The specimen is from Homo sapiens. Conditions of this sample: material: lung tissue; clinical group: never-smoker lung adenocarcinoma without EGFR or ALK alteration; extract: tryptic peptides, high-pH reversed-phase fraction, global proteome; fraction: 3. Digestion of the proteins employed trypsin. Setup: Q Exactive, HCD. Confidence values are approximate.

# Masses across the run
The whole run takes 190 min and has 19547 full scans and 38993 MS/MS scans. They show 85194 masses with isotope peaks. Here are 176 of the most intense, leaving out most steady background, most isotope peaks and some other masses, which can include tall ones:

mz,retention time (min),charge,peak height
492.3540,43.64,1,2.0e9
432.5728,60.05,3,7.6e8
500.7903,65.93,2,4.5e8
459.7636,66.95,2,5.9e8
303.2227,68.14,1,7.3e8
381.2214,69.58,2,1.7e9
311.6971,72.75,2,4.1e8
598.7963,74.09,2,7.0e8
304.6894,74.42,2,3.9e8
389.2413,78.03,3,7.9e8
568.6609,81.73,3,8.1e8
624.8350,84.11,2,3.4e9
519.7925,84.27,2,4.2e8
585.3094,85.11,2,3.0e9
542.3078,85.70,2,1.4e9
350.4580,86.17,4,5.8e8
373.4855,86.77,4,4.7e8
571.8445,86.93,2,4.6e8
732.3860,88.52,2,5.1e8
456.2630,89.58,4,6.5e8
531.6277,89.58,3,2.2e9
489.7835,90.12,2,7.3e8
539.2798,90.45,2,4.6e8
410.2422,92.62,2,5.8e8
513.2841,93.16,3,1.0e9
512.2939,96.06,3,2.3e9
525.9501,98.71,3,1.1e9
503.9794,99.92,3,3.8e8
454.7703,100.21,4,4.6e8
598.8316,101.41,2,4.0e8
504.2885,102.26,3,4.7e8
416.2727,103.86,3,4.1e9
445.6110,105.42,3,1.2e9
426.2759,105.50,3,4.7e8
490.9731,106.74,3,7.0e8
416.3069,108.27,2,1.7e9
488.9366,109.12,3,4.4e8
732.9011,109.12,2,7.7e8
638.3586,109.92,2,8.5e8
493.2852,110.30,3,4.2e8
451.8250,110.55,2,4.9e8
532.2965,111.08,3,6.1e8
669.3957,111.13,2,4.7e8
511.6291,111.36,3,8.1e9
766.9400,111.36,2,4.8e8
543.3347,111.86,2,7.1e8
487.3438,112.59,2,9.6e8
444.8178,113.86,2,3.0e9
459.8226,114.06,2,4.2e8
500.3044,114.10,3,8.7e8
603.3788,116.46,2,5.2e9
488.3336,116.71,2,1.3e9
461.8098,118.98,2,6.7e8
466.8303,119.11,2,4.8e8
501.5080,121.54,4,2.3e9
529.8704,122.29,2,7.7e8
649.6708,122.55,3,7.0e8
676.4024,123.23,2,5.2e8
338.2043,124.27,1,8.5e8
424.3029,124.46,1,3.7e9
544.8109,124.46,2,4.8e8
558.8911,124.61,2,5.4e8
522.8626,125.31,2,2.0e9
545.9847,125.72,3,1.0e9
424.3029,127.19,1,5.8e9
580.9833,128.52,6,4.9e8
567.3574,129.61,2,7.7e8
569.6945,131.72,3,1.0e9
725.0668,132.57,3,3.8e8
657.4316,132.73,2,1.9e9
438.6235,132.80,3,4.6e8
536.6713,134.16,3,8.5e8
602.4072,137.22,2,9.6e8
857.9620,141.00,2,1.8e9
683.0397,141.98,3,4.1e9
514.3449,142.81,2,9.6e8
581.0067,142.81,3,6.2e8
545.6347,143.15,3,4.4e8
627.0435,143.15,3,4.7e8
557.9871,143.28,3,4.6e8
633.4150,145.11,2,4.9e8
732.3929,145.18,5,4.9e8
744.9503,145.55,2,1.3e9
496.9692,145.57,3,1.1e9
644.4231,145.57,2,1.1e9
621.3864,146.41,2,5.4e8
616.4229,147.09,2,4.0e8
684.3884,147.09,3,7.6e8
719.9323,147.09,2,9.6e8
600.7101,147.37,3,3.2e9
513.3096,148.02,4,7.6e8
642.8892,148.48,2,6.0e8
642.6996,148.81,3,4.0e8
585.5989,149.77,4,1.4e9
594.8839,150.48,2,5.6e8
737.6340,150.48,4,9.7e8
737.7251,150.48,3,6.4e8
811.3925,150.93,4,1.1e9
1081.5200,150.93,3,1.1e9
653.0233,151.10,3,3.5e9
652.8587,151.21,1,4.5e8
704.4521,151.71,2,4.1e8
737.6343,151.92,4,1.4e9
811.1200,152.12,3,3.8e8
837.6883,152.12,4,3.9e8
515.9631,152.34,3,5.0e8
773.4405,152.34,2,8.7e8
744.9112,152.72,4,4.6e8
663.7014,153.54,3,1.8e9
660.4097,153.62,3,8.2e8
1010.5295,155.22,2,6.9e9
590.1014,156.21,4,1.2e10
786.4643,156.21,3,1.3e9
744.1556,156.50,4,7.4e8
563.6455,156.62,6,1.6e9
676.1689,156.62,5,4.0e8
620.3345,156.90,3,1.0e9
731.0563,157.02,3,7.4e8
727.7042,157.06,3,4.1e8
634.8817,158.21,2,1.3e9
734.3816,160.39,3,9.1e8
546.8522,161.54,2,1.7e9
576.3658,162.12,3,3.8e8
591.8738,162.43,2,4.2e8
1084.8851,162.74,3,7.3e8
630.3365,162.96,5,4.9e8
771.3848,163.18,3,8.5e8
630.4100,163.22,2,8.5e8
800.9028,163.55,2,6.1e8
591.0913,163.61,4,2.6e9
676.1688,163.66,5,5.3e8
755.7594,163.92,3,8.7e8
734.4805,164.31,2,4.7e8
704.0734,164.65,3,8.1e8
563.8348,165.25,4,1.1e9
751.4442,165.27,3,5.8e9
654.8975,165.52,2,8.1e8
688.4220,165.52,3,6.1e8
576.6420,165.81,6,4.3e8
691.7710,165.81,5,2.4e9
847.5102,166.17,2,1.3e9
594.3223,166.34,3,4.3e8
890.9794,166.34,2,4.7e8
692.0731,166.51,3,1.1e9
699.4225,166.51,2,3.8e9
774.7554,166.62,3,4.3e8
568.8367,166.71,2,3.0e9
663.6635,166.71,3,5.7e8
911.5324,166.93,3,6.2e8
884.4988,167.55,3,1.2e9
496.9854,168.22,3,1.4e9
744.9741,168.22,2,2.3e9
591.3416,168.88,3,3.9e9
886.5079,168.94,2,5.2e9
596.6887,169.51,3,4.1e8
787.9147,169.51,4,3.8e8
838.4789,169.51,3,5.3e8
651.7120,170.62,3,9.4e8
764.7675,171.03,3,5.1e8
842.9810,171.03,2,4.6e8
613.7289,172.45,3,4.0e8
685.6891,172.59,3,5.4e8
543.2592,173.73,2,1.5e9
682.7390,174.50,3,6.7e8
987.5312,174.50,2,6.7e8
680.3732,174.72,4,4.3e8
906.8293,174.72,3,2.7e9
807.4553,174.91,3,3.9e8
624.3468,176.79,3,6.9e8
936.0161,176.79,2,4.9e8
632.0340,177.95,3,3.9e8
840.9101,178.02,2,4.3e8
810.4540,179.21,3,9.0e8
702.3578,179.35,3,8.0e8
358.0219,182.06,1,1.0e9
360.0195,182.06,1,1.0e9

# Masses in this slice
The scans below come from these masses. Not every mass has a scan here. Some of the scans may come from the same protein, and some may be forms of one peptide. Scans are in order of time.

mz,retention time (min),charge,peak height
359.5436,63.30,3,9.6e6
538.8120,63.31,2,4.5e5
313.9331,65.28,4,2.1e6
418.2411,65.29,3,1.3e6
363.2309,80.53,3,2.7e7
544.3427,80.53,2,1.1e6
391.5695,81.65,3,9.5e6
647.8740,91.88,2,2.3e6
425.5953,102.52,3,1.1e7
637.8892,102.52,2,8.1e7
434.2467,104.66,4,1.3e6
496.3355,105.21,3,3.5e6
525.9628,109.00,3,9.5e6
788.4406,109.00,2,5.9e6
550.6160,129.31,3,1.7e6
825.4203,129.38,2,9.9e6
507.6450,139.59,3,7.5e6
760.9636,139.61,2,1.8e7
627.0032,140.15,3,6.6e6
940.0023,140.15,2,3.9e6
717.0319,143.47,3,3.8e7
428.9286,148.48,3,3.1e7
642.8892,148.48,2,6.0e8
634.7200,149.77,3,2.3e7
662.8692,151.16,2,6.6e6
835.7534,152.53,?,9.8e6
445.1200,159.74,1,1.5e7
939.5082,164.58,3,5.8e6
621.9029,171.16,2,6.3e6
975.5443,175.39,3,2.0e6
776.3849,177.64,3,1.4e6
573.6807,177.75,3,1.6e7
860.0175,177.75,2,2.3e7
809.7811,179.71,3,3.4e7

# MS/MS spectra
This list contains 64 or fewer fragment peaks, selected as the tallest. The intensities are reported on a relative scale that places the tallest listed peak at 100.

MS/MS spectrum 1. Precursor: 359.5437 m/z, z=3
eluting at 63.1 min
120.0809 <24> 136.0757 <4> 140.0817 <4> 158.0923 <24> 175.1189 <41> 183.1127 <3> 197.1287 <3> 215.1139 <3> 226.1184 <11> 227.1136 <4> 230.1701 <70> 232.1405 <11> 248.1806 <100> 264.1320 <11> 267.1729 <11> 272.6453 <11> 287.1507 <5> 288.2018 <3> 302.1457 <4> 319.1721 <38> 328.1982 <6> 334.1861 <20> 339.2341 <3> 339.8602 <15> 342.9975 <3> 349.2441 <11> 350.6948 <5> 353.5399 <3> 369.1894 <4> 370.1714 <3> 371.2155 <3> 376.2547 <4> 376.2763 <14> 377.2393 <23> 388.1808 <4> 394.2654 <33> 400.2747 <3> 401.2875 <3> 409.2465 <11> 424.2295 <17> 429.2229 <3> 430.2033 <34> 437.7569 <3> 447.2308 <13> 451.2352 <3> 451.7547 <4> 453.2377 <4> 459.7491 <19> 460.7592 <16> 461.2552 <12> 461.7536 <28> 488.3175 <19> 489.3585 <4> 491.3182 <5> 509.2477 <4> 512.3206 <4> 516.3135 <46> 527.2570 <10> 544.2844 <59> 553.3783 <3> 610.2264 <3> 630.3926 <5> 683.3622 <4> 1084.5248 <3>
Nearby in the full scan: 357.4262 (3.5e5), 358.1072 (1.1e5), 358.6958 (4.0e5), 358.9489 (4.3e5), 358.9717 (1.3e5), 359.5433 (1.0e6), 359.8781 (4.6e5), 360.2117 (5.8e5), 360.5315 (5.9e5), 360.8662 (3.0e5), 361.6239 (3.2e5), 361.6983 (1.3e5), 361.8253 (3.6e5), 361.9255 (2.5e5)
Suggested sequence: [TMT6plex]-FRPQSGR - 0.99
Protein: 5-hydroxymethyl-dUMP N-hydrolase (DNPH1, O43598)
Explained peaks: imm. F (120.08); y1-17 (158.09); y1 (175.12); y2-17 (215.11); int PQ (226.12); tag ion (230.17); y2 (232.14); y5-17^2+ (264.13); b2^2+ (267.17); y5^2+ (272.65); y3-17 (302.15); y3 (319.17); a1 (349.24); y6^2+ (350.69); parent-18^3+ (353.54); int PQSG (370.17); b4-17^2+ (371.22); b1 (377.24); y4-18 (429.22); y4-17 (430.20); y4 (447.23); b6^2+ (451.75); b2-17 (516.31); y5-17 (527.26); y5 (544.28); b3 (630.39); y6-17 (683.36)

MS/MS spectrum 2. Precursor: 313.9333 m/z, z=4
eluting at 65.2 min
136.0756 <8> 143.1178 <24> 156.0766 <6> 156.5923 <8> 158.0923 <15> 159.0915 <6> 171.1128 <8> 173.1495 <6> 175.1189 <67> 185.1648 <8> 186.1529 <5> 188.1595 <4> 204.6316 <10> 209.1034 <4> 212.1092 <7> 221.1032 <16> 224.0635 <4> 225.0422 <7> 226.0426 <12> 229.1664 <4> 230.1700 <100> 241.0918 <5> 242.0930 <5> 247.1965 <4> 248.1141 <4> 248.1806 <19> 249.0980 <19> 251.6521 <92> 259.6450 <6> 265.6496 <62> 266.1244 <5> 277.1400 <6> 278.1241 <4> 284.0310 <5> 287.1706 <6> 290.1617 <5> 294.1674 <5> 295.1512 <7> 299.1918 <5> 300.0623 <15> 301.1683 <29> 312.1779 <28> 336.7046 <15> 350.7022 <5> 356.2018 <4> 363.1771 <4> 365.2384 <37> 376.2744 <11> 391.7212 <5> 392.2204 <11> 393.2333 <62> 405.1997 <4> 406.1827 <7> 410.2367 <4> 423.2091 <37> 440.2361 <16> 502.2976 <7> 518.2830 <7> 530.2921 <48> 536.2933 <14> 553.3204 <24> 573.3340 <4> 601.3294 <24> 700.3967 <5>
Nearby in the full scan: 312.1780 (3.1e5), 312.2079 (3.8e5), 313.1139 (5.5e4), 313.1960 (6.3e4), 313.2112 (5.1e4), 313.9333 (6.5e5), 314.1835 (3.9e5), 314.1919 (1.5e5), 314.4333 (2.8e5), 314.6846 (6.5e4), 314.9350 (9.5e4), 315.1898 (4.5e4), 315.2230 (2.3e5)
Suggested sequence: [TMT6plex]-YHAVLQHR - 0.99
Protein: Kanadaptin (SLC4A1AP, Q9BWU0)
Explained peaks: imm. Y (136.08); int AV-28 (143.12); y2^2+ (156.59); y1-17 (158.09); int AV (171.11); y1 (175.12); int HA (209.10); y3-17^2+ (212.11); tag ion (230.17); b2^2+ (265.65); int QH (266.12); y2-18 (294.17); y2-17 (295.15); b3^2+ (301.17); y2 (312.18); b4^2+ (350.70); a1 (365.24); b1 (393.23); y3-17 (423.21); y3 (440.24); a2 (502.30); b2 (530.29); y4-17 (536.29); y4 (553.32); a3 (573.33); b3 (601.33); b4 (700.40)

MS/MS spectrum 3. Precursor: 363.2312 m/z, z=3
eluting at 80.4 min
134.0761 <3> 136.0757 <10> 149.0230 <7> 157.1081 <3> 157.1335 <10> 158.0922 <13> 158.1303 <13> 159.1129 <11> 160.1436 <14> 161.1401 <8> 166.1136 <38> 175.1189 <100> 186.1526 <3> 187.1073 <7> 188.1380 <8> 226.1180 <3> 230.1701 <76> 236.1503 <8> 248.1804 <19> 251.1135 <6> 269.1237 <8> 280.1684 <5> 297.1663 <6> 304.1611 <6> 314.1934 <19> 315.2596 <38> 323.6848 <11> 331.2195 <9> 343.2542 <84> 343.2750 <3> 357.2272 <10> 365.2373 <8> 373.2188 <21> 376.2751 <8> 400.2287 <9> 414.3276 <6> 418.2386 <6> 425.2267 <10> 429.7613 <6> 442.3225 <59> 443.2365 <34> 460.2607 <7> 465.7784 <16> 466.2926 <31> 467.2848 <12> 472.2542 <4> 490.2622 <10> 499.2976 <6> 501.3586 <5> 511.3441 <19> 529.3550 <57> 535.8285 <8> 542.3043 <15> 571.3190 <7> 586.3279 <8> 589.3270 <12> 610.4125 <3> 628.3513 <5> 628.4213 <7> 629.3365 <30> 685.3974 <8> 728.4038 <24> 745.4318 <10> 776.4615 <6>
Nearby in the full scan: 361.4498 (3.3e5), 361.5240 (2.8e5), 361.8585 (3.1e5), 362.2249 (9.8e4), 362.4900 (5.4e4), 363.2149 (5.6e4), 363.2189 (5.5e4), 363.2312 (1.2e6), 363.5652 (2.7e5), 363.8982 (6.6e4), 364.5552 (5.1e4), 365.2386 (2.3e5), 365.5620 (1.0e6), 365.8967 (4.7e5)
Suggested sequence: [TMT6plex]-IVSVERR - 0.99
Protein: Caveolae-associated protein 2 (CAVIN2, O95810)
Explained peaks: y1-18 (157.11); y1-17 (158.09); int VS-28 (159.11); y2^2+ (166.11); y1 (175.12); int VS (187.11); tag ion (230.17); y4^2+ (280.17); y2-17 (314.19); a1 (315.26); y5^2+ (323.68); y2 (331.22); b1 (343.25); parent-18^3+ (357.23); y6^2+ (373.22); a2 (414.33); b2 (442.32); y3-17 (443.24); y3 (460.26); int SVER (472.25); a3 (501.36); b3-18 (511.34); b3 (529.36); y4-17 (542.30); b4-18 (610.41); y5-18 (628.35); b4 (628.42); y5-17 (629.34); y6-17 (728.40); y6 (745.43)

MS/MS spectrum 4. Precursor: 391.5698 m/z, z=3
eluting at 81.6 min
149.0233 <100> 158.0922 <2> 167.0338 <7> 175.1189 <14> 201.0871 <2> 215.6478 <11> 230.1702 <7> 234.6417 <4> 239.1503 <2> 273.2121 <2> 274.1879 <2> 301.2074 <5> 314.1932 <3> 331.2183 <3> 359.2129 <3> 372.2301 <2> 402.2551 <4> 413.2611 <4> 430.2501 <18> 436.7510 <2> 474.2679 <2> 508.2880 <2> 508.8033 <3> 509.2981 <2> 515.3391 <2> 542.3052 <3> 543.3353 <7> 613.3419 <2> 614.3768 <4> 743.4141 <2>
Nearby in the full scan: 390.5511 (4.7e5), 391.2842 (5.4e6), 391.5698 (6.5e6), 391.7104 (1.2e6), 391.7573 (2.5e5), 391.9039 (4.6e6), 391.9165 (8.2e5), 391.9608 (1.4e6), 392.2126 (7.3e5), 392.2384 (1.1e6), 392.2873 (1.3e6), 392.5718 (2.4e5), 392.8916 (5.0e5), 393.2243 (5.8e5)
Suggested sequence: [TMT6plex]-AELAEVRR - 0.99
Protein: Tyrosine-protein phosphatase non-receptor type 23 (PTPN23, Q9H3S7)
Explained peaks: y1-17 (158.09); y1 (175.12); y3^2+ (215.65); tag ion (230.17); a1 (273.21); b1 (301.21); y2-17 (314.19); y2 (331.22); y6^2+ (372.23); a2 (402.26); y3-17 (413.26); b2 (430.25); y7^2+ (436.75); a3 (515.34); y4-17 (542.31); b3 (543.34); y5-17 (613.34); b4 (614.38); b5 (743.41)

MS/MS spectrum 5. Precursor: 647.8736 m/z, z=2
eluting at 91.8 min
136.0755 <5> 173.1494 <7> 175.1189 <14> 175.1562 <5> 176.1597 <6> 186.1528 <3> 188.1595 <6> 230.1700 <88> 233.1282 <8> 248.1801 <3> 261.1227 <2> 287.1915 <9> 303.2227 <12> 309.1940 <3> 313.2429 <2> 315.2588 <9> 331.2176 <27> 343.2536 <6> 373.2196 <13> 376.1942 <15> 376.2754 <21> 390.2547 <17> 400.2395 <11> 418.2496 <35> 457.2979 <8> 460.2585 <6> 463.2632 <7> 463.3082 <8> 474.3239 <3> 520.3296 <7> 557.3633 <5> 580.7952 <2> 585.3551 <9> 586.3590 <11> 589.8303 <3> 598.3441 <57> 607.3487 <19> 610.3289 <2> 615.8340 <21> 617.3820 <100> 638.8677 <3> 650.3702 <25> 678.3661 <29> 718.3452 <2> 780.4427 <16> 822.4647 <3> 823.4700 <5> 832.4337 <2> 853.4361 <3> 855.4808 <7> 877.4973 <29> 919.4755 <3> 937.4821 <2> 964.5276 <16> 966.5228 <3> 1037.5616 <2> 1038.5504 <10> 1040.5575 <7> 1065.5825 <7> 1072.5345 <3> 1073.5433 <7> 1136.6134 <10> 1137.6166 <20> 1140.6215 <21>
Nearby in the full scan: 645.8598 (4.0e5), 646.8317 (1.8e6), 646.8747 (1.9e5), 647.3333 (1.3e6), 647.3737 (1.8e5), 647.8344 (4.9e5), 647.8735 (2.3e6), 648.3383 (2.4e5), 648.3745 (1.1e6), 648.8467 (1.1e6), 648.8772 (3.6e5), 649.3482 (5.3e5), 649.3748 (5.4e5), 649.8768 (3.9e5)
Suggested sequence: [TMT6plex]-TSPYPGSK[TMT6plex] - 0.99
Protein: ADP-ribose pyrophosphatase, mitochondrial (NUDT9, Q9BW91)
Explained peaks: imm. Y (136.08); tag ion (230.17); int PY-28 (233.13); int PY (261.12); a1 (303.22); y4^2+ (309.19); b1 (331.22); y1 (376.28); a2 (390.25); b2-18 (400.24); b2 (418.25); y2 (463.31); y3 (520.33); y4 (617.38); parent-18^2+ (638.87); a4 (650.37); b4 (678.37); y5 (780.44); b6 (832.43); y6 (877.50); b7 (919.48); y7 (964.53)

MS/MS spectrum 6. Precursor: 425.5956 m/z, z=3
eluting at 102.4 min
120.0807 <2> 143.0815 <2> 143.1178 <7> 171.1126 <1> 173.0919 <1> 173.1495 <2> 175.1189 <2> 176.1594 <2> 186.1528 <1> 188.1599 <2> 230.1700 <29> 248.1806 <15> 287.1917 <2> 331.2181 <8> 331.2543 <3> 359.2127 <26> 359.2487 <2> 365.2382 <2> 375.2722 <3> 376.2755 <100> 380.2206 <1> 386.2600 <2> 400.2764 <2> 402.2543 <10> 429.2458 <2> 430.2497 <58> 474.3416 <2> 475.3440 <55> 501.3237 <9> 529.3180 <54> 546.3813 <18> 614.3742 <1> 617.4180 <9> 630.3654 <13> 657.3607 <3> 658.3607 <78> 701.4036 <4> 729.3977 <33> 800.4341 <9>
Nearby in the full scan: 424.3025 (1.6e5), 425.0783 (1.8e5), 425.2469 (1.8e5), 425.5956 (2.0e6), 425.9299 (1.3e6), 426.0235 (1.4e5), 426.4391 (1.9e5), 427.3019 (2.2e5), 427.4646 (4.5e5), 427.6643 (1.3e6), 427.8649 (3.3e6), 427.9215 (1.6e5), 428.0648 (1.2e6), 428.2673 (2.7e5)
Suggested sequence: [TMT6plex]-EAVEAAVK[TMT6plex] - 0.99
Protein: Nicotinamide N-methyltransferase (NNMT, P40261)
Explained peaks: int AA (143.08); int AV-28 (143.12); int AV (171.11); tag ion (230.17); a1 (331.22); b1 (359.21); y1-17 (359.25); y1 (376.28); a2 (402.25); b2 (430.25); y2 (475.34); a3 (501.32); b3 (529.32); y3 (546.38); y4 (617.42); a4 (630.37); b4 (658.36); a5 (701.40); b5 (729.40); b6 (800.43)

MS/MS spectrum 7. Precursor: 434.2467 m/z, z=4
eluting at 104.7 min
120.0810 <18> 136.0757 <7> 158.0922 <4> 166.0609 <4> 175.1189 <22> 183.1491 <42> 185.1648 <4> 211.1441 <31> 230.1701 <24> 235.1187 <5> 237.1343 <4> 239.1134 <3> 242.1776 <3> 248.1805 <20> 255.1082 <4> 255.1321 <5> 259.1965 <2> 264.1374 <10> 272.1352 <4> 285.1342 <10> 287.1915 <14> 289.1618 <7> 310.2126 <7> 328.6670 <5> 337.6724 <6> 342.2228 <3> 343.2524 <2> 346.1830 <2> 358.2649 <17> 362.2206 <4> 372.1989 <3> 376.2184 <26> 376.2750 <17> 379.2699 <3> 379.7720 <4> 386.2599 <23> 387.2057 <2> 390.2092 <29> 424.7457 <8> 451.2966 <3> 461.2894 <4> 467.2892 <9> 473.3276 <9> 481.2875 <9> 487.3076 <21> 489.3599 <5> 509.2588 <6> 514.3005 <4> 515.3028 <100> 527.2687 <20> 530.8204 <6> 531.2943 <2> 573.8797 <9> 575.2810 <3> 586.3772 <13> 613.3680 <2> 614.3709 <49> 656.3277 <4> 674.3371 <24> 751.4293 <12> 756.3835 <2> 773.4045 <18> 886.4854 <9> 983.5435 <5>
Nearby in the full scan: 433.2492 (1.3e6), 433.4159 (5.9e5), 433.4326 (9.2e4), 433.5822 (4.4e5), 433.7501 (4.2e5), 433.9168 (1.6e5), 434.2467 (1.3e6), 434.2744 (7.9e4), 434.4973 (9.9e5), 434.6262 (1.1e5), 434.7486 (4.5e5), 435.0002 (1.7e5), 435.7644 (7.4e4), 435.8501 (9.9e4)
Suggested sequence: [TMT6plex]-GVEVHPLVFHTNR - 0.99
Protein: GTP-binding nuclear protein Ran (RAN, P62826)
Explained peaks: imm. F (120.08); y1-17 (158.09); y1 (175.12); int PL-28 (183.15); int PL (211.14); tag ion (230.17); int HP (235.12); int VH (237.13); int HT (239.11); y4-18^2+ (255.13); a1 (259.20); y4^2+ (264.14); y2-17 (272.14); int FH (285.13); b1 (287.19); y2 (289.16); int PLV (310.21); y5-18^2+ (328.67); y5^2+ (337.67); a2 (358.26); y3-18 (372.20); b5^2+ (376.22); b2 (386.26); y6^2+ (387.21); y3 (390.21); b6^2+ (424.75); b7^2+ (481.29); a3 (487.31); y4-18 (509.26); b3 (515.30); y4 (527.27); b8^2+ (530.82); a4 (586.38); b4 (614.37); y5-18 (656.33); y5 (674.34); b5 (751.43); y6-17 (756.38); y6 (773.40); y7 (886.49); y8 (983.54)

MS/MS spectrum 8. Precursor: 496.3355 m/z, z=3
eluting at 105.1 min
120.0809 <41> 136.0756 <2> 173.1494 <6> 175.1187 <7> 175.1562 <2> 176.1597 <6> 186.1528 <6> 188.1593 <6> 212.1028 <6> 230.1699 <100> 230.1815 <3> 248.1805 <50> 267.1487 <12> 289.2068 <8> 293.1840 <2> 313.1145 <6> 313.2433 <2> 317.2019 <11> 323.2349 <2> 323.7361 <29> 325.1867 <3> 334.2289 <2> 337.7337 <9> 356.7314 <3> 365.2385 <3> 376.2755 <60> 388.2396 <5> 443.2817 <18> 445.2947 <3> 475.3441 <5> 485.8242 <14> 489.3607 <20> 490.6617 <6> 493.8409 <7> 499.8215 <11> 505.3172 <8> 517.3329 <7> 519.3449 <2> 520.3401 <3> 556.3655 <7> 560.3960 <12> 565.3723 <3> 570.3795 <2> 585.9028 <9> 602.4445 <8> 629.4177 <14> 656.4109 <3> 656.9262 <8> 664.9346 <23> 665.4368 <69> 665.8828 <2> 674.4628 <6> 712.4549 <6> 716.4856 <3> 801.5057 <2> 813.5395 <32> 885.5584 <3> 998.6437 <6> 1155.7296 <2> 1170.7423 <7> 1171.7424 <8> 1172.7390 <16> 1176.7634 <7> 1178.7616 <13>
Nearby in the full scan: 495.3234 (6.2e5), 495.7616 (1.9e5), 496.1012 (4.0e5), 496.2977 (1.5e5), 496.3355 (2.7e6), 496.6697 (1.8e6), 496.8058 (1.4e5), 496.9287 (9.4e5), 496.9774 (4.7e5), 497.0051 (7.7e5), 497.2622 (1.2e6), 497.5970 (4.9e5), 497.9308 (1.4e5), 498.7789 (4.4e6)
Suggested sequence: [TMT6plex]-SK[TMT6plex]PNLLK[TMT6plex] - 0.99
Protein: Brefeldin A-inhibited guanine nucleotide-exchange protein 2 (ARFGEF2, Q9Y6D5) (or a close relative)
Explained peaks: tag ion (230.17); a1 (289.21); b1 (317.20); int PNL (325.19); b2^2+ (337.73); y1 (376.28); b4^2+ (443.28); y2 (489.36); parent-17^3+ (490.66); b5^2+ (499.82); b6^2+ (556.37); y6^2+ (585.90); y3 (602.44); b2 (674.46); y4 (716.49); y5 (813.54); b4 (885.56); b5 (998.64)

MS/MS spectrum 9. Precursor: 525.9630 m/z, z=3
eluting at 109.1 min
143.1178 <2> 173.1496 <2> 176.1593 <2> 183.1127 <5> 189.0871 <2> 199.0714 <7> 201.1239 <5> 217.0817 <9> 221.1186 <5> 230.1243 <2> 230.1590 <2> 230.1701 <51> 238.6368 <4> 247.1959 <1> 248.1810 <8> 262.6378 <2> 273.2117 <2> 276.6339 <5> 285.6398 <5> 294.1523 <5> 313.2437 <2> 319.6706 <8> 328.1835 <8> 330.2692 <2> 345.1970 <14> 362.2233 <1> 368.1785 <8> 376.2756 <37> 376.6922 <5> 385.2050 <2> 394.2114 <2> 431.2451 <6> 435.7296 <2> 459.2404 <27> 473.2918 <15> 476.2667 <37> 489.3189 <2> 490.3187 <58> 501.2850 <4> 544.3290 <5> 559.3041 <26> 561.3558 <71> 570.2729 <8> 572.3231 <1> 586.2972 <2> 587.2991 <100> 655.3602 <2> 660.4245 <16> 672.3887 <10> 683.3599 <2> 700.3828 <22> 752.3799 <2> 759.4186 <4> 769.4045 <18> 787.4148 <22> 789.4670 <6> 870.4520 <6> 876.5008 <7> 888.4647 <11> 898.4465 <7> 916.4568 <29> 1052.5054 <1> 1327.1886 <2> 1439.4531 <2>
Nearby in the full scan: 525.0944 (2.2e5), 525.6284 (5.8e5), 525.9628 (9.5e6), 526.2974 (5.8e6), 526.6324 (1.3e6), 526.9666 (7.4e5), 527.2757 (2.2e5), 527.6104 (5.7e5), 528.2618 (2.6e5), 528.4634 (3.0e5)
Suggested sequence: [TMT6plex]-DNQLSEVANK[TMT6plex] - 0.99
Protein: Nucleolar and coiled-body phosphoprotein 1 (NOLC1, Q14978)
Explained peaks: int LS-18 (183.11); int SE-28 (189.09); int SE-18 (199.07); int LS (201.12); int SE (217.08); tag ion (230.17); b1 (345.20); y1 (376.28); a2 (431.25); b2 (459.24); y2-17 (473.29); y2 (490.32); y3-17 (544.33); a3 (559.30); y3 (561.36); b3-17 (570.27); b3 (587.30); y4 (660.42); a4 (672.39); b4-17 (683.36); b4 (700.38); a5 (759.42); b5-18 (769.40); b5 (787.41); y5 (789.47); y6 (876.50); a6 (888.46); b6-18 (898.45); b6 (916.46)

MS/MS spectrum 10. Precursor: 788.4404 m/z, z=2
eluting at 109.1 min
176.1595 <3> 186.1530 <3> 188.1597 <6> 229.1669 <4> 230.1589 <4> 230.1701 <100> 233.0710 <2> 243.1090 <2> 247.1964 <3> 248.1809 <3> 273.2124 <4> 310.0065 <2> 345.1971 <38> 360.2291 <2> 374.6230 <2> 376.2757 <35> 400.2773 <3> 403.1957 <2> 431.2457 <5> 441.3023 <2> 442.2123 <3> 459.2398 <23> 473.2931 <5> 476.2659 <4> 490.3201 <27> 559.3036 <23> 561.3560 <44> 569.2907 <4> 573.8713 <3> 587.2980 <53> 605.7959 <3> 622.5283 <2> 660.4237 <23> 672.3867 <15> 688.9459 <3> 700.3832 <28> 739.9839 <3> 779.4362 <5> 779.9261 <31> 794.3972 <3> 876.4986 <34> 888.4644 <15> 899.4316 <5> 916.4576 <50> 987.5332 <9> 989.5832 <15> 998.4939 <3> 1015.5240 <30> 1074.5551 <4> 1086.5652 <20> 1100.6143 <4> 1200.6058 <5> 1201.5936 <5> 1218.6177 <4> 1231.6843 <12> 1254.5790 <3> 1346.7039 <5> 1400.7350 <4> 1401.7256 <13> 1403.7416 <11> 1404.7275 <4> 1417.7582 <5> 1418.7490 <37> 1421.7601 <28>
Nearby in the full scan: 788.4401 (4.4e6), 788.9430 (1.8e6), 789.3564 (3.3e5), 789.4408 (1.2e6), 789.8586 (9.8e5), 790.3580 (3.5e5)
Same neutral mass as scan 9, in a different charge state and at about the same time. Recurring here: scan 9's b3, b4, b6, y1, y2, y3, y4 and y6.
Suggested sequence: [TMT6plex]-DNQLSEVANK[TMT6plex] - 0.99
Protein: Nucleolar and coiled-body phosphoprotein 1 (NOLC1, Q14978)
Explained peaks: tag ion (230.17); int NQ (243.11); b1 (345.20); y1 (376.28); a2 (431.25); b2-17 (442.21); b2 (459.24); y2-17 (473.29); y2 (490.32); a3 (559.30); y3 (561.36); b3-18 (569.29); b3 (587.30); y4 (660.42); a4 (672.39); b4 (700.38); parent-18^2+ (779.44); parent-17^2+ (779.93); y6 (876.50); a6 (888.46); b6-17 (899.43); b6 (916.46); a7 (987.53); y7 (989.58); b7-17 (998.49); b7 (1015.52); b8 (1086.57); y8-17 (1100.61); b9 (1200.61); y9 (1231.68)

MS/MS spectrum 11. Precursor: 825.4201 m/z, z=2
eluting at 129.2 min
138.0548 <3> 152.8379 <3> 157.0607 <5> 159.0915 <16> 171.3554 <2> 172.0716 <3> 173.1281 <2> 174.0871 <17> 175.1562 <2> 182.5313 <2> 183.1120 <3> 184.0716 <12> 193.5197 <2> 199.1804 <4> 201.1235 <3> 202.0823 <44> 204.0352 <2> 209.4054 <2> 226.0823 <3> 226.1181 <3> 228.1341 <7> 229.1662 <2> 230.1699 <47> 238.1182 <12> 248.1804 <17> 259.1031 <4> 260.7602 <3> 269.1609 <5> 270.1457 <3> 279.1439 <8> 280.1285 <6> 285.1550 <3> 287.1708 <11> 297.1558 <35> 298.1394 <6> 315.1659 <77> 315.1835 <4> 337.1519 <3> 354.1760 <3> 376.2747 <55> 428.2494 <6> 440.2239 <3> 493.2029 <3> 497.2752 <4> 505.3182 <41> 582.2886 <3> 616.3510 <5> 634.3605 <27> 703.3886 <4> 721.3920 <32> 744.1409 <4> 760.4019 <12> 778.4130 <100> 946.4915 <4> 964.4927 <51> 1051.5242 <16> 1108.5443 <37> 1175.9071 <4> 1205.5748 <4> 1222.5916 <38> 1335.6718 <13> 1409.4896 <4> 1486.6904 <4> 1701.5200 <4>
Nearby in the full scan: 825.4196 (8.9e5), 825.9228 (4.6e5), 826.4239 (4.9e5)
Suggested sequence: NSLLNGSWGSEEK[TMT6plex] - 0.99
Protein: Galectin-4 (LGALS4, P56470)
Explained peaks: imm. W (159.09); int NG (172.07); int SL-28 (173.13); a2 (174.09); int SL-18 (183.11); b2-18 (184.07); int SL (201.12); b2 (202.08); int LN (228.13); tag ion (230.17); int NGS (259.10); int LNG (285.16); a3 (287.17); b3-18 (297.16); b3-17 (298.14); b3 (315.17); y1 (376.27); b4 (428.25); y2 (505.32); b6-17 (582.29); y3-18 (616.35); y3 (634.36); y4-18 (703.39); y4 (721.39); y5-18 (760.40); y5 (778.41); y6 (964.49); y7 (1051.52); y8 (1108.54); y9 (1222.59); y10 (1335.67)

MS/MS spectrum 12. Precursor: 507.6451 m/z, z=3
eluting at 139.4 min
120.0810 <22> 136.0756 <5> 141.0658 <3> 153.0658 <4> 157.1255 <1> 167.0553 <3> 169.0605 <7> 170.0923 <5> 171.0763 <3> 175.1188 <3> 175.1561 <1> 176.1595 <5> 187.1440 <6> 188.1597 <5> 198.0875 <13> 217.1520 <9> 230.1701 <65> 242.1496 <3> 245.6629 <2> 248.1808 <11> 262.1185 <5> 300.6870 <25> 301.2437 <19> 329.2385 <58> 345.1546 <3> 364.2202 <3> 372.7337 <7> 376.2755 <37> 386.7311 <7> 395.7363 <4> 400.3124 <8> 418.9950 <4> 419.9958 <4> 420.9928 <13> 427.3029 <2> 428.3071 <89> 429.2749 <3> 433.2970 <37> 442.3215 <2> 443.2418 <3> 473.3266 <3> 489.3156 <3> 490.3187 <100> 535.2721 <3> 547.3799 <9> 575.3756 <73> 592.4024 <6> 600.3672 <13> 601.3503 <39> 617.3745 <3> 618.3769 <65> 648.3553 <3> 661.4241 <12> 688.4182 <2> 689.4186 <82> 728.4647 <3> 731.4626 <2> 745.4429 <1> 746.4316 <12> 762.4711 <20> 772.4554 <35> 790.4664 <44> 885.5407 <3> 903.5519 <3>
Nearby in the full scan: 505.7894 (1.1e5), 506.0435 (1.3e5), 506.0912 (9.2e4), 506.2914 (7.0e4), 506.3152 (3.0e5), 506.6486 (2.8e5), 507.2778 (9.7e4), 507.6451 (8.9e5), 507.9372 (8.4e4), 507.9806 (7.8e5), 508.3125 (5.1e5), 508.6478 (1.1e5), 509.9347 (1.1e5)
Suggested sequence: [TMT6plex]-VVFNTLQGGK[TMT6plex] - 0.99
Protein: Galectin-4 (LGALS4, P56470)
Explained peaks: imm. F (120.08); y2^2+ (217.15); tag ion (230.17); int LQ (242.15); y3^2+ (245.66); int FN (262.12); a1 (301.24); b1 (329.24); y1 (376.28); a2 (400.31); b2 (428.31); y2 (433.30); y3 (490.32); a3 (547.38); b3 (575.38); y4-18 (600.37); y4-17 (601.35); y4 (618.38); a4 (661.42); b4 (689.42); y5 (731.46); a5 (762.47); b5-18 (772.46); b5 (790.47); b6-18 (885.54); b6 (903.55)

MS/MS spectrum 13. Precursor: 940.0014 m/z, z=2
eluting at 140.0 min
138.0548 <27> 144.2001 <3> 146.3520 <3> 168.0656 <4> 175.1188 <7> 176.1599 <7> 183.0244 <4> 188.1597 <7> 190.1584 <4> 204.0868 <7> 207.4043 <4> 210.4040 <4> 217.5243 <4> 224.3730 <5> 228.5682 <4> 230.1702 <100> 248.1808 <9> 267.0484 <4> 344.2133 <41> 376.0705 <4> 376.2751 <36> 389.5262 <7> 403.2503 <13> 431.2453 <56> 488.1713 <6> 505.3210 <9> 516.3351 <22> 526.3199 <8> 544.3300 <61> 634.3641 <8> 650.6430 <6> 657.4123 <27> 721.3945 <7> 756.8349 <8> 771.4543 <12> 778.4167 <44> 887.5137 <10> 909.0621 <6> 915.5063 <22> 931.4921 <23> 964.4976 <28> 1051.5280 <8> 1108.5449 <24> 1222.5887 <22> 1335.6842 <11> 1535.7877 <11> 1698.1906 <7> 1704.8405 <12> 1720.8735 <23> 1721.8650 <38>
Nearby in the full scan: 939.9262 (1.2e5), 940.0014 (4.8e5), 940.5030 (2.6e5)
Relative to scan 11, this peptide measures about 229.16 Da heavier. Recurring here: scan 11's y3, y4, y5, y6, y7, y8, y9 and y10. Shifted by that mass: that scan's b2 to 431.25, b3 to 544.33, b4 to 657.41.
Suggested sequence: [TMT6plex]-NSLLNGSWGSEEK[TMT6plex] - 0.99
Protein: Galectin-4 (LGALS4, P56470)
Explained peaks: tag ion (230.17); b1 (344.21); y1 (376.28); a2 (403.25); b2 (431.25); y2 (505.32); a3 (516.34); b3-18 (526.32); b3 (544.33); y3 (634.36); b4 (657.41); y4 (721.39); b5 (771.45); y5 (778.42); a7 (887.51); b7 (915.51); parent-17^2+ (931.49); y6 (964.50); y7 (1051.53); y8 (1108.54); y9 (1222.59); y10 (1335.68); y12 (1535.79)

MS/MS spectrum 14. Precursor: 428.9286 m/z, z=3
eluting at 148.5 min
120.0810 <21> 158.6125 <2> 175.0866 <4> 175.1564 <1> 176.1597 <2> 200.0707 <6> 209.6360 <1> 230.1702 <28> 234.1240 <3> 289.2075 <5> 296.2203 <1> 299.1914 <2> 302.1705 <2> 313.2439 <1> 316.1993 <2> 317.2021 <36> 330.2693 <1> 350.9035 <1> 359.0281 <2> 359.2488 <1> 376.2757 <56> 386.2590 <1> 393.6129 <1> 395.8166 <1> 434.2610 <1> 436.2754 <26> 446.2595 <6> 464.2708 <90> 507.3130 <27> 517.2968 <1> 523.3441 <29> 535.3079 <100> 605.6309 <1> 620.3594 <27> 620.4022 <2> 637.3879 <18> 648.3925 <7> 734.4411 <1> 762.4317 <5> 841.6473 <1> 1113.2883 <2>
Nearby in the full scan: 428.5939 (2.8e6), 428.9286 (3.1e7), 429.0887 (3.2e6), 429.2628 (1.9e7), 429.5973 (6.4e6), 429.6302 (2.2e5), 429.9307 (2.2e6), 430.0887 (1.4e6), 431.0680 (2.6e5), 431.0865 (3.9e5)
Suggested sequence: [TMT6plex]-SFAINFK[TMT6plex] - 0.99
Protein: Galectin-4 (LGALS4, P56470)
Explained peaks: imm. F (120.08); tag ion (230.17); a1 (289.21); b1 (317.20); y1-17 (359.25); y1 (376.28); a2 (436.28); b2-18 (446.26); b2 (464.27); a3 (507.31); b3-18 (517.30); y2 (523.34); b3 (535.31); y3-17 (620.36); y3 (637.39); b4 (648.39); a5 (734.44); b5 (762.43)

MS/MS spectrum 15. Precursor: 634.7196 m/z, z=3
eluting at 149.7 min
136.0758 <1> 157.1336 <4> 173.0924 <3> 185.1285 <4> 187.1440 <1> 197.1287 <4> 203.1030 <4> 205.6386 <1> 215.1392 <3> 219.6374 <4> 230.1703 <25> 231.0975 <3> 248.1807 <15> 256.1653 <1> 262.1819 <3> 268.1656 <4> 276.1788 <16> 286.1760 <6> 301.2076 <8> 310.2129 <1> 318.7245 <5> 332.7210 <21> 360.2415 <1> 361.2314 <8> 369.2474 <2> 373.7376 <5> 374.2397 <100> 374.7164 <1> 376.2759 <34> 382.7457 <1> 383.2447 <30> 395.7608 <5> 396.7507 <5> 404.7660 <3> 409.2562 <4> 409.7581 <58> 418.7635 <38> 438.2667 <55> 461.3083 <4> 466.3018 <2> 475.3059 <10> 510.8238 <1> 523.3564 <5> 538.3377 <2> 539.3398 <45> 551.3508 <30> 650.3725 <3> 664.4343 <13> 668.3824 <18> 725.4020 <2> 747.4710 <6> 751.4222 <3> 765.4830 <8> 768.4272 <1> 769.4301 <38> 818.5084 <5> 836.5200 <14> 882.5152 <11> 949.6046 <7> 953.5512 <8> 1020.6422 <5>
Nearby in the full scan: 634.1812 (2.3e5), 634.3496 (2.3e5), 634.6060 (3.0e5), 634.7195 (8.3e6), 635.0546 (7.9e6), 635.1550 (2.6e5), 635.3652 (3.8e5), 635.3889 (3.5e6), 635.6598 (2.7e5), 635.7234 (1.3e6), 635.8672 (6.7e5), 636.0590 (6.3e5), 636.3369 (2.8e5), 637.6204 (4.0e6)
Suggested sequence: [TMT6plex]-AHILTALAITEYK[TMT6plex] - 0.99
Protein: Superkiller complex protein 3 (SKIC3, Q6PGP7)
Explained peaks: imm. Y (136.08); int AL-28 (157.13); int TA (173.09); int AL (185.13); int LT-28 (187.14); int LT-18 (197.13); int TE-28 (203.10); int LT (215.14); b2^2+ (219.64); tag ion (230.17); int TE (231.10); int ALA (256.17); int LTA-18 (268.17); b3^2+ (276.18); int LTA (286.18); b1 (301.21); b4^2+ (332.72); int ALAI (369.25); b5-18^2+ (374.24); y1 (376.28); b5^2+ (383.24); b6-18^2+ (409.76); b6^2+ (418.76); b2 (438.27); b7-18^2+ (466.30); b7^2+ (475.31); b8^2+ (510.82); a3 (523.36); y2 (539.34); b3 (551.35); y3-18 (650.37); b4 (664.43); y3 (668.38); b5-18 (747.47); y4-18 (751.42); b5 (765.48); y4 (769.43); b6-18 (818.51); b6 (836.52); y5 (882.52); b7 (949.60); y6 (953.55); b8 (1020.64)

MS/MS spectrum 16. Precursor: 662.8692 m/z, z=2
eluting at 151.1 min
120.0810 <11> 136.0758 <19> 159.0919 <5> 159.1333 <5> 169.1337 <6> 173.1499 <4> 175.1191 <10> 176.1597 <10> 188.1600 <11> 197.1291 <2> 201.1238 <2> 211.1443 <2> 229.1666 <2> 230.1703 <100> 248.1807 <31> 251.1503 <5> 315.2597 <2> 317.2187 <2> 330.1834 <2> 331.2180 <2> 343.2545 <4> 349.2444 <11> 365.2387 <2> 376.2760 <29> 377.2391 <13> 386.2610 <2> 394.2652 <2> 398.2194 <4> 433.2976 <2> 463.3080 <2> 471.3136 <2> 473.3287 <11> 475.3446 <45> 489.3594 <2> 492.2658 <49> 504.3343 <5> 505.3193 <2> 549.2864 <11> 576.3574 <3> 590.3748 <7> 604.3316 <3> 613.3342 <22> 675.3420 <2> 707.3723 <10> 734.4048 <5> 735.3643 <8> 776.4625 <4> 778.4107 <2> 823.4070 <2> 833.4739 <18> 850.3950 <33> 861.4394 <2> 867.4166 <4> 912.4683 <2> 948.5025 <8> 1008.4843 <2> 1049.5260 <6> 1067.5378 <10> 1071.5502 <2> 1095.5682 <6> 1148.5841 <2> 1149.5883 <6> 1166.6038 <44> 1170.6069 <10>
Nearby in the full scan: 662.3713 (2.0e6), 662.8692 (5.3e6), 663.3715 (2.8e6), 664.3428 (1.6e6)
Suggested sequence: [TMT6plex]-FDGWDK[TMT6plex]V - 0.98
Protein: Galectin-4 (LGALS4, P56470)
Explained peaks: imm. F (120.08); imm. W (159.09); tag ion (230.17); a1 (349.24); b1 (377.24); y2 (475.34); b2 (492.27); b3 (549.29); y3 (590.37); b6^2+ (604.33); a4 (707.37); b4 (735.36); y5 (833.47); b5 (850.40); y6 (948.50)

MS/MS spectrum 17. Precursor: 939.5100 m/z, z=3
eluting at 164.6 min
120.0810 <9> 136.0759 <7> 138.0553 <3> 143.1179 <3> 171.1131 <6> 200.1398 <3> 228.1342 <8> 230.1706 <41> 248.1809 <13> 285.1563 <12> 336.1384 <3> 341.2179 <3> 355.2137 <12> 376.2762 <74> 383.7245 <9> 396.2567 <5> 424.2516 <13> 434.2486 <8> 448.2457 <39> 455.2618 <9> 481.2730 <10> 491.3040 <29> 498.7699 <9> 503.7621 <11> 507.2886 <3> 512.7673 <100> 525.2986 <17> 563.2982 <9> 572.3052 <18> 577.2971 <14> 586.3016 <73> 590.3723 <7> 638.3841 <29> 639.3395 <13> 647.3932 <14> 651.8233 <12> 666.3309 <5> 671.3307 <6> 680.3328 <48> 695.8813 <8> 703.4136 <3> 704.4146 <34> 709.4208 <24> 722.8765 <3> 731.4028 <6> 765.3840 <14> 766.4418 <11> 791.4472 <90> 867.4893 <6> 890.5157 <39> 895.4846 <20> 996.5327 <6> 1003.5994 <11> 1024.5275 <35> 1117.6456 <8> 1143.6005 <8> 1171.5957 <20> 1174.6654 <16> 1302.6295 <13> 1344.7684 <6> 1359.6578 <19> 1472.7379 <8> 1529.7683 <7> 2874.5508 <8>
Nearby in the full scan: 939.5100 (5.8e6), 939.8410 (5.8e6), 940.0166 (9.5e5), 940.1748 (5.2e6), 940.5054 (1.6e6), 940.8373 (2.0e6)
Suggested sequence: [TMT6plex]-GHTLAGEEFMGLGLGNLVSGGVDK[TMT6plex] - 0.99
Protein: Brefeldin A-inhibited guanine nucleotide-exchange protein 2 (ARFGEF2, Q9Y6D5)
Explained peaks: imm. F (120.08); int GL-28 (143.12); int GL (171.11); int NL-28 (200.14); int NL (228.13); tag ion (230.17); int LGN (285.16); int FMG (336.14); int GLGL (341.22); b5^2+ (355.21); y1 (376.28); b6^2+ (383.72); a2 (396.26); b2 (424.25); b7^2+ (448.25); y2 (491.30); b8-18^2+ (503.76); b3-18 (507.29); b8^2+ (512.77); b3 (525.30); b9-18^2+ (577.30); b9^2+ (586.30); y3 (590.37); b4 (638.38); y4 (647.39); b10^2+ (651.82); b11-18^2+ (671.33); b11^2+ (680.33); y5 (704.41); b5 (709.42); b13^2+ (765.38); b6 (766.44); y6 (791.45); a7 (867.49); y7 (890.52); b7 (895.48); a8 (996.53); y8 (1003.60); b8 (1024.53); y9 (1117.65); a9 (1143.60); b9 (1171.60); y10 (1174.67); b10 (1302.63); y12 (1344.77); b11 (1359.66); b12 (1472.74); b13 (1529.77)

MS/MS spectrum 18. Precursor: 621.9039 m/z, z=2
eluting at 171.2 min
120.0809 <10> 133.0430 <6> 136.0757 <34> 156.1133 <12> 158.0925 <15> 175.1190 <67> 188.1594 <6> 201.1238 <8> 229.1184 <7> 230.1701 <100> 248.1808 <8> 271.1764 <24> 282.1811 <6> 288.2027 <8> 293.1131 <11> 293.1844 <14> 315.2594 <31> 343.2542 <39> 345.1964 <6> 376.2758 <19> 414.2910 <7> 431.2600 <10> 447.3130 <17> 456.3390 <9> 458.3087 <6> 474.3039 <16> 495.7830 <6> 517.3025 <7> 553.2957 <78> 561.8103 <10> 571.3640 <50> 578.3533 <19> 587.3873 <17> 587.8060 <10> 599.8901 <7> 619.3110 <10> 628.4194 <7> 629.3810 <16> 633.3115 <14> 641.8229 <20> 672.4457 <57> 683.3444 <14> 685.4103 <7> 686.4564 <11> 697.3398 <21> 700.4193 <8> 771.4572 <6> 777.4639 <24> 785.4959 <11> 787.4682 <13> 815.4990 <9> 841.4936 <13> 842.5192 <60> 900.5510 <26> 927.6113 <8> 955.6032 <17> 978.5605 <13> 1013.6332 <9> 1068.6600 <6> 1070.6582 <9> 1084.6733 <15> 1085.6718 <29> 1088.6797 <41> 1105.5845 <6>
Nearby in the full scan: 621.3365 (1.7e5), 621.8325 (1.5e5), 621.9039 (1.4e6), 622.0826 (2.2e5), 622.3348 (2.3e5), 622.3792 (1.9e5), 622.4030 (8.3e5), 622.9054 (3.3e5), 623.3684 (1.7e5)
Suggested sequence: [TMT6plex]-ILDTLGLLR - 0.99
Protein: Kanadaptin (SLC4A1AP, Q9BWU0)
Explained peaks: y1-17 (158.09); y1 (175.12); tag ion (230.17); y2-17 (271.18); y2 (288.20); a1 (315.26); b1 (343.25); b2 (456.34); y4 (458.31); b3 (571.36); y6 (672.45); b5 (785.50); y7 (787.47); b6 (842.52); y8 (900.55); a7 (927.61); b7 (955.60)
Probable second peptide in the scan: [TMT6plex]-DRFQLTDC[Carbamidomethyl]QIYEVLSVIR (4+, m/z 621.83): y4 (474.30); y5 (587.39); y6 (686.46); y7 (815.50); y8 (978.56); b7 (1105.58)

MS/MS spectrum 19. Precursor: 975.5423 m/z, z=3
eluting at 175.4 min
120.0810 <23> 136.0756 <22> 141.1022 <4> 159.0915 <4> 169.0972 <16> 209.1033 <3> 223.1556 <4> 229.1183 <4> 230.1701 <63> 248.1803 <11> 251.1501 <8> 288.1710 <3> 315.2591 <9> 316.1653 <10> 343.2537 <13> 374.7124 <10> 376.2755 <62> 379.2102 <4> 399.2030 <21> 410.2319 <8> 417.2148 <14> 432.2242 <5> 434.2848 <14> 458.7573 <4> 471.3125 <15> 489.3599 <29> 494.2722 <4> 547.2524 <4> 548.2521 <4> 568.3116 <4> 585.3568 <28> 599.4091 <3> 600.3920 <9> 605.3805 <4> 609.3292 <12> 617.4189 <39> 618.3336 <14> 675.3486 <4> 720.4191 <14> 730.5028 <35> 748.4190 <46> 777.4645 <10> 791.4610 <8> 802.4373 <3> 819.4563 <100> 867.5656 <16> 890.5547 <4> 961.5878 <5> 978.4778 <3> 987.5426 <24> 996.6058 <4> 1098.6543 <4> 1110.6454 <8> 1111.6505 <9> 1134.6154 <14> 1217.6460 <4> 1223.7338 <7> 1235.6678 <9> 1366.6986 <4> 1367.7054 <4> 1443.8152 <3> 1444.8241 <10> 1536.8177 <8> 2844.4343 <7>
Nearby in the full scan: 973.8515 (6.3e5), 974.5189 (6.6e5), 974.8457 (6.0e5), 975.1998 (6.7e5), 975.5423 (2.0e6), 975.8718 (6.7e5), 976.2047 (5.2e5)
Suggested sequence: [TMT6plex]-IQNYAPAFTMLGYLNEHLQLK[TMT6plex] selected as M+2 - 0.99
Protein: Superkiller complex protein 3 (SKIC3, Q6PGP7)
Explained peaks: imm. F (120.08); imm. Y (136.08); int AP-28 (141.10); int AP (169.10); int HL-28 (223.16); tag ion (230.17); int HL (251.15); a1 (315.26); int PAF (316.17); b1 (343.25); y1 (376.28); int HLQ (379.21); int PAFT (417.21); y5^2+ (434.28); b2 (471.31); y2 (489.36); int PAFTM (548.25); b3 (585.36); y3-18 (599.41); y3-17 (600.39); y3 (617.42); y4 (730.50); b4 (748.42); a5 (791.46); b5-17 (802.44); b5 (819.46); y5 (867.57); b7 (987.54); y6 (996.61); y7 (1110.65); y7 isotope (1111.65); b8 (1134.62); y8 (1223.73); b9 (1235.67); b10 (1366.70); b10 isotope (1367.71); y10 (1443.82); y10 isotope (1444.82); b12 (1536.82)

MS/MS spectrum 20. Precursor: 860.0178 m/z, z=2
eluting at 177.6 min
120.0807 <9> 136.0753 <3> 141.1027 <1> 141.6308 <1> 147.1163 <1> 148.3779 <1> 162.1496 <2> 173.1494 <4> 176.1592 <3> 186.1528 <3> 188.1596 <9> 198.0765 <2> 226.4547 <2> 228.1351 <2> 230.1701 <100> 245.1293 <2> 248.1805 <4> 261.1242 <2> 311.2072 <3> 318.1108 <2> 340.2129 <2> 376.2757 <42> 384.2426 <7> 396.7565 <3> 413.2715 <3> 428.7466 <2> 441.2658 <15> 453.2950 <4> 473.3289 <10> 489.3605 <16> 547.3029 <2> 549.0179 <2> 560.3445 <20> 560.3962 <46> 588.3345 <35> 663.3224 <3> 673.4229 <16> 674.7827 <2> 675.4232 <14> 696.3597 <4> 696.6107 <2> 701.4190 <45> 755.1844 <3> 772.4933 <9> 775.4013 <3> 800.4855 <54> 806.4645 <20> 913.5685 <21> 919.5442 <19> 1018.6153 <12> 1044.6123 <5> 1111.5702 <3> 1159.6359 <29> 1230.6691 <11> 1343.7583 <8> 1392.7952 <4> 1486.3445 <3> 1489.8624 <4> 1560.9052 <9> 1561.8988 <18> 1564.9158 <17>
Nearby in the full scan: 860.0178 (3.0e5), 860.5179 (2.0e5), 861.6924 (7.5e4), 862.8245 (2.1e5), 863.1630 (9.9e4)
Suggested sequence: [TMT6plex]-PGGFLVIMDALK[TMT6plex] - 0.99
Protein: Nicotinamide N-methyltransferase (NNMT, P40261)
Explained peaks: imm. F (120.08); tag ion (230.17); int IM (245.13); int MDA (318.11); y1 (376.28); b2 (384.24); a3 (413.27); b3 (441.27); y2 (489.36); y3 (560.40); b4 (588.33); a5 (673.42); y4 (675.42); b5 (701.42); a6 (772.49); b6 (800.49); y5 (806.46); b7 (913.57); y6 (919.54); y7 (1018.62); b8 (1044.61); b9 (1159.64); b10 (1230.67); b11 (1343.76)

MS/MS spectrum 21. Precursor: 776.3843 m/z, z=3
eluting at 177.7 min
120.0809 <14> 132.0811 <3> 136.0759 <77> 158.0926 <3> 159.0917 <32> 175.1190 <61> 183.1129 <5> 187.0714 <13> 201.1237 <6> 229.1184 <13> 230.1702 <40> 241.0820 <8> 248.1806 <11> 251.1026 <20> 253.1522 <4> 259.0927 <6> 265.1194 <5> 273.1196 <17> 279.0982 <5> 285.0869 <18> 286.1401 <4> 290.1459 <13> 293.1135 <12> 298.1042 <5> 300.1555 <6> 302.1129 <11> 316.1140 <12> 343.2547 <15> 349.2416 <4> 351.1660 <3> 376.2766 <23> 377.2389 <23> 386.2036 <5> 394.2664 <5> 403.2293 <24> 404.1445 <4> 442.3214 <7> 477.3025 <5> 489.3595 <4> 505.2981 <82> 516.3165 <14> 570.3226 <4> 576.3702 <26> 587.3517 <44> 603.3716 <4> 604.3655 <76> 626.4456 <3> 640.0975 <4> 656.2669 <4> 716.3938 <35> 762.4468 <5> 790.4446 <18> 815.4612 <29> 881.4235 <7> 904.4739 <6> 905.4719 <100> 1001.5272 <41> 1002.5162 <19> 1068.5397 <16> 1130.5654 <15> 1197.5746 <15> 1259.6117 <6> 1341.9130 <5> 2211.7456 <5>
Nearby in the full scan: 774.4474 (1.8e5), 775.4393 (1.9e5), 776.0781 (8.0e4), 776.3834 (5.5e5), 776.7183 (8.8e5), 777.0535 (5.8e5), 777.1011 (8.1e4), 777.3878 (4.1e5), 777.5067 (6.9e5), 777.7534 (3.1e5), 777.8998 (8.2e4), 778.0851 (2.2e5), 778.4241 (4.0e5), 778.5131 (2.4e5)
Suggested sequence: [TMT6plex]-FQVWDYEEGEVEALLDR - 0.99
Protein: 5-hydroxymethyl-dUMP N-hydrolase (DNPH1, O43598)
Explained peaks: imm. F (120.08); imm. Y (136.08); y1-17 (158.09); imm. W (159.09); y1 (175.12); int EG (187.07); int EV-28 (201.12); int EV (229.12); tag ion (230.17); int EE-18 (241.08); int DY-28 (251.10); int EE (259.09); int YE-28 (265.12); y2-17 (273.12); int DY (279.10); int GEV (286.14); y2 (290.15); int YE (293.11); int EEG-18 (298.10); int VEA (300.16); int WD (302.11); int EEG (316.11); a1 (349.24); b1 (377.24); y3-17 (386.20); y3 (403.23); a2 (477.30); b2 (505.30); y4 (516.32); y5-17 (570.32); a3 (576.37); y5 (587.35); b3 (604.37); y6 (716.39); a4 (762.45); b4 (790.44); y7 (815.46); b5 (905.47); y9 (1001.53); b6 (1068.54); y10 (1130.57); b7 (1197.57); y11 (1259.61)

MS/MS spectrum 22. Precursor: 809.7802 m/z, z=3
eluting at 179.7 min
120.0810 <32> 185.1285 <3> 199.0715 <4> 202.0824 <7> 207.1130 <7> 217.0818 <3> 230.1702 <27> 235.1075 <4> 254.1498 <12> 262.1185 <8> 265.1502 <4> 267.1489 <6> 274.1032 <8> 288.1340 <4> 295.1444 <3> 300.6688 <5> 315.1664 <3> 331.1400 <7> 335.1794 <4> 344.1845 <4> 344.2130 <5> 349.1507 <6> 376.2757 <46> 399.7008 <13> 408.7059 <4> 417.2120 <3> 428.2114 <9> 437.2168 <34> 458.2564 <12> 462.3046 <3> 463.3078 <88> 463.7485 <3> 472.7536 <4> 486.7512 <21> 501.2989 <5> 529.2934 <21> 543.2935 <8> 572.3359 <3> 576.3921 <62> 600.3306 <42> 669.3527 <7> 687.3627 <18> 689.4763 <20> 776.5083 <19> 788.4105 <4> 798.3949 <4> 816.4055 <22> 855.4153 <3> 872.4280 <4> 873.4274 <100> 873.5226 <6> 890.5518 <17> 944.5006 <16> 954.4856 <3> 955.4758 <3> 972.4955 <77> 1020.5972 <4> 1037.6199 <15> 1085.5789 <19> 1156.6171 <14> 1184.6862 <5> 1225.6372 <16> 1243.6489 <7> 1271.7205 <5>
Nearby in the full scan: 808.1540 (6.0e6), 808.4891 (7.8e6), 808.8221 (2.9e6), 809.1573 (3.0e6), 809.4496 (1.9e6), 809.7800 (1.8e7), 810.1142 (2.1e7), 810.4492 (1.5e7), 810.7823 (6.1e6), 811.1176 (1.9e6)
Suggested sequence: [TMT6plex]-NNAASEGVLASFFNSLLSK[TMT6plex] - 0.99
Protein: Cytoplasmic dynein 1 light intermediate chain 2 (DYNC1LI2, O43237)
Explained peaks: imm. F (120.08); int LA (185.13); int SE-18 (199.07); int NS (202.08); int SF-28 (207.11); int SE (217.08); tag ion (230.17); int SF (235.11); int FN (262.12); int FF-28 (267.15); int SEG (274.10); int FF (295.14); int NSL (315.17); int FNS-18 (331.14); b1 (344.21); int FNS (349.15); y1 (376.28); b2 (458.26); y2 (463.31); a3 (501.30); b3 (529.29); a4 (572.34); y3 (576.39); b4 (600.33); b5-18 (669.35); b5 (687.36); y4 (689.48); y5 (776.51); a6 (788.41); b6-18 (798.39); b6 (816.41); b7-18 (855.42); b7 (873.43); y6-17 (873.52); y6 (890.55); a8 (944.50); b8-18 (954.49); b8-17 (955.48); b8 (972.50); y7-17 (1020.60); y7 (1037.62); b9 (1085.58); b10 (1156.62); y8 (1184.69); b11-18 (1225.64); b11 (1243.65); y9 (1271.72)

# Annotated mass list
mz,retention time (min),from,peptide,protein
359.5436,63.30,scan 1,[TMT6plex]-FRPQSGR,DNPH1
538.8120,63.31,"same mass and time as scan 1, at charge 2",[TMT6plex]-FRPQSGR,DNPH1
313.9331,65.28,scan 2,[TMT6plex]-YHAVLQHR,SLC4A1AP
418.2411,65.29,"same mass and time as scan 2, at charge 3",[TMT6plex]-YHAVLQHR,SLC4A1AP
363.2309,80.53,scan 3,[TMT6plex]-IVSVERR,CAVIN2
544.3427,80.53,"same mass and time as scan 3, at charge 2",[TMT6plex]-IVSVERR,CAVIN2
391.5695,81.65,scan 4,[TMT6plex]-AELAEVRR,PTPN23
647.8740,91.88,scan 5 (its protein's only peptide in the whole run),[TMT6plex]-TSPYPGSK[TMT6plex],NUDT9 (rests on one peptide)
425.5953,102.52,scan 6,[TMT6plex]-EAVEAAVK[TMT6plex],NNMT
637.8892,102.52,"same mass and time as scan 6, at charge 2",[TMT6plex]-EAVEAAVK[TMT6plex],NNMT
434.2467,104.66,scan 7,[TMT6plex]-GVEVHPLVFHTNR,RAN
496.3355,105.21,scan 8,[TMT6plex]-SK[TMT6plex]PNLLK[TMT6plex],ARFGEF2 (or a close relative)
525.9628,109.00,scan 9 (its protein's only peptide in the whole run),[TMT6plex]-DNQLSEVANK[TMT6plex],NOLC1 (rests on one peptide)
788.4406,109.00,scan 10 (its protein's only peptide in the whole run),[TMT6plex]-DNQLSEVANK[TMT6plex],NOLC1 (rests on one peptide)
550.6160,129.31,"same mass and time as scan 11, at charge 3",NSLLNGSWGSEEK[TMT6plex],LGALS4
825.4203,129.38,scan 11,NSLLNGSWGSEEK[TMT6plex],LGALS4
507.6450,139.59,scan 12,[TMT6plex]-VVFNTLQGGK[TMT6plex],LGALS4
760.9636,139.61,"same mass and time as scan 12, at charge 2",[TMT6plex]-VVFNTLQGGK[TMT6plex],LGALS4
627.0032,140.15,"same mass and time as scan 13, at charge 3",[TMT6plex]-NSLLNGSWGSEEK[TMT6plex],LGALS4
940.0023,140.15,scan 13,[TMT6plex]-NSLLNGSWGSEEK[TMT6plex],LGALS4
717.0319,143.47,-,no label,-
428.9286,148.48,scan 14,[TMT6plex]-SFAINFK[TMT6plex],LGALS4
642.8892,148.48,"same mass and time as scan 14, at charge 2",[TMT6plex]-SFAINFK[TMT6plex],LGALS4
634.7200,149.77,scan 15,[TMT6plex]-AHILTALAITEYK[TMT6plex],SKIC3
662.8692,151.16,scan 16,[TMT6plex]-FDGWDK[TMT6plex]V,LGALS4
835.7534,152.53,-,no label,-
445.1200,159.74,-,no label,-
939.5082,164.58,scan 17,[TMT6plex]-GHTLAGEEFMGLGLGNLVSGGVDK[TMT6plex],ARFGEF2
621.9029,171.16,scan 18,[TMT6plex]-ILDTLGLLR,SLC4A1AP
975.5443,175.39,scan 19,[TMT6plex]-IQNYAPAFTMLGYLNEHLQLK[TMT6plex] selected as M+2,SKIC3
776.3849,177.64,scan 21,[TMT6plex]-FQVWDYEEGEVEALLDR,DNPH1
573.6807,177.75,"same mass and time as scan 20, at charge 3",[TMT6plex]-PGGFLVIMDALK[TMT6plex],NNMT
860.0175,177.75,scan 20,[TMT6plex]-PGGFLVIMDALK[TMT6plex],NNMT
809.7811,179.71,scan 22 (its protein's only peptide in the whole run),[TMT6plex]-NNAASEGVLASFFNSLLSK[TMT6plex],DYNC1LI2 (rests on one peptide)

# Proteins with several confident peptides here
- Scans 1 and 21: 2 peptides of 5-hydroxymethyl-dUMP N-hydrolase (DNPH1, O43598). These scans cover residues 119-125 and 140-156 of its 174 residues.
- Scans 2 and 18: 2 peptides of Kanadaptin (SLC4A1AP, Q9BWU0). These scans cover residues 155-162 and 383-391 of its 742 residues.
- Scans 6 and 20: 2 peptides of Nicotinamide N-methyltransferase (NNMT, P40261). These scans cover residues 189-200 and 219-226 of its 264 residues.
- Scans 8 and 17: 2 peptides of Brefeldin A-inhibited guanine nucleotide-exchange protein 2 (ARFGEF2, Q9Y6D5). These scans cover residues 1027-1050 and 1647-1653 of its 1785 residues. 1 of the peptides could also come from a close relative.
- Scans 11, 12, 13, 14 and 16: 4 peptides of Galectin-4 (LGALS4, P56470). These scans cover residues 68-83, 220-226 and 249-261 of its 323 residues.
- Scans 15 and 19: 2 peptides of Superkiller complex protein 3 (SKIC3, Q6PGP7). These scans cover residues 976-996 and 1088-1100 of its 1564 residues.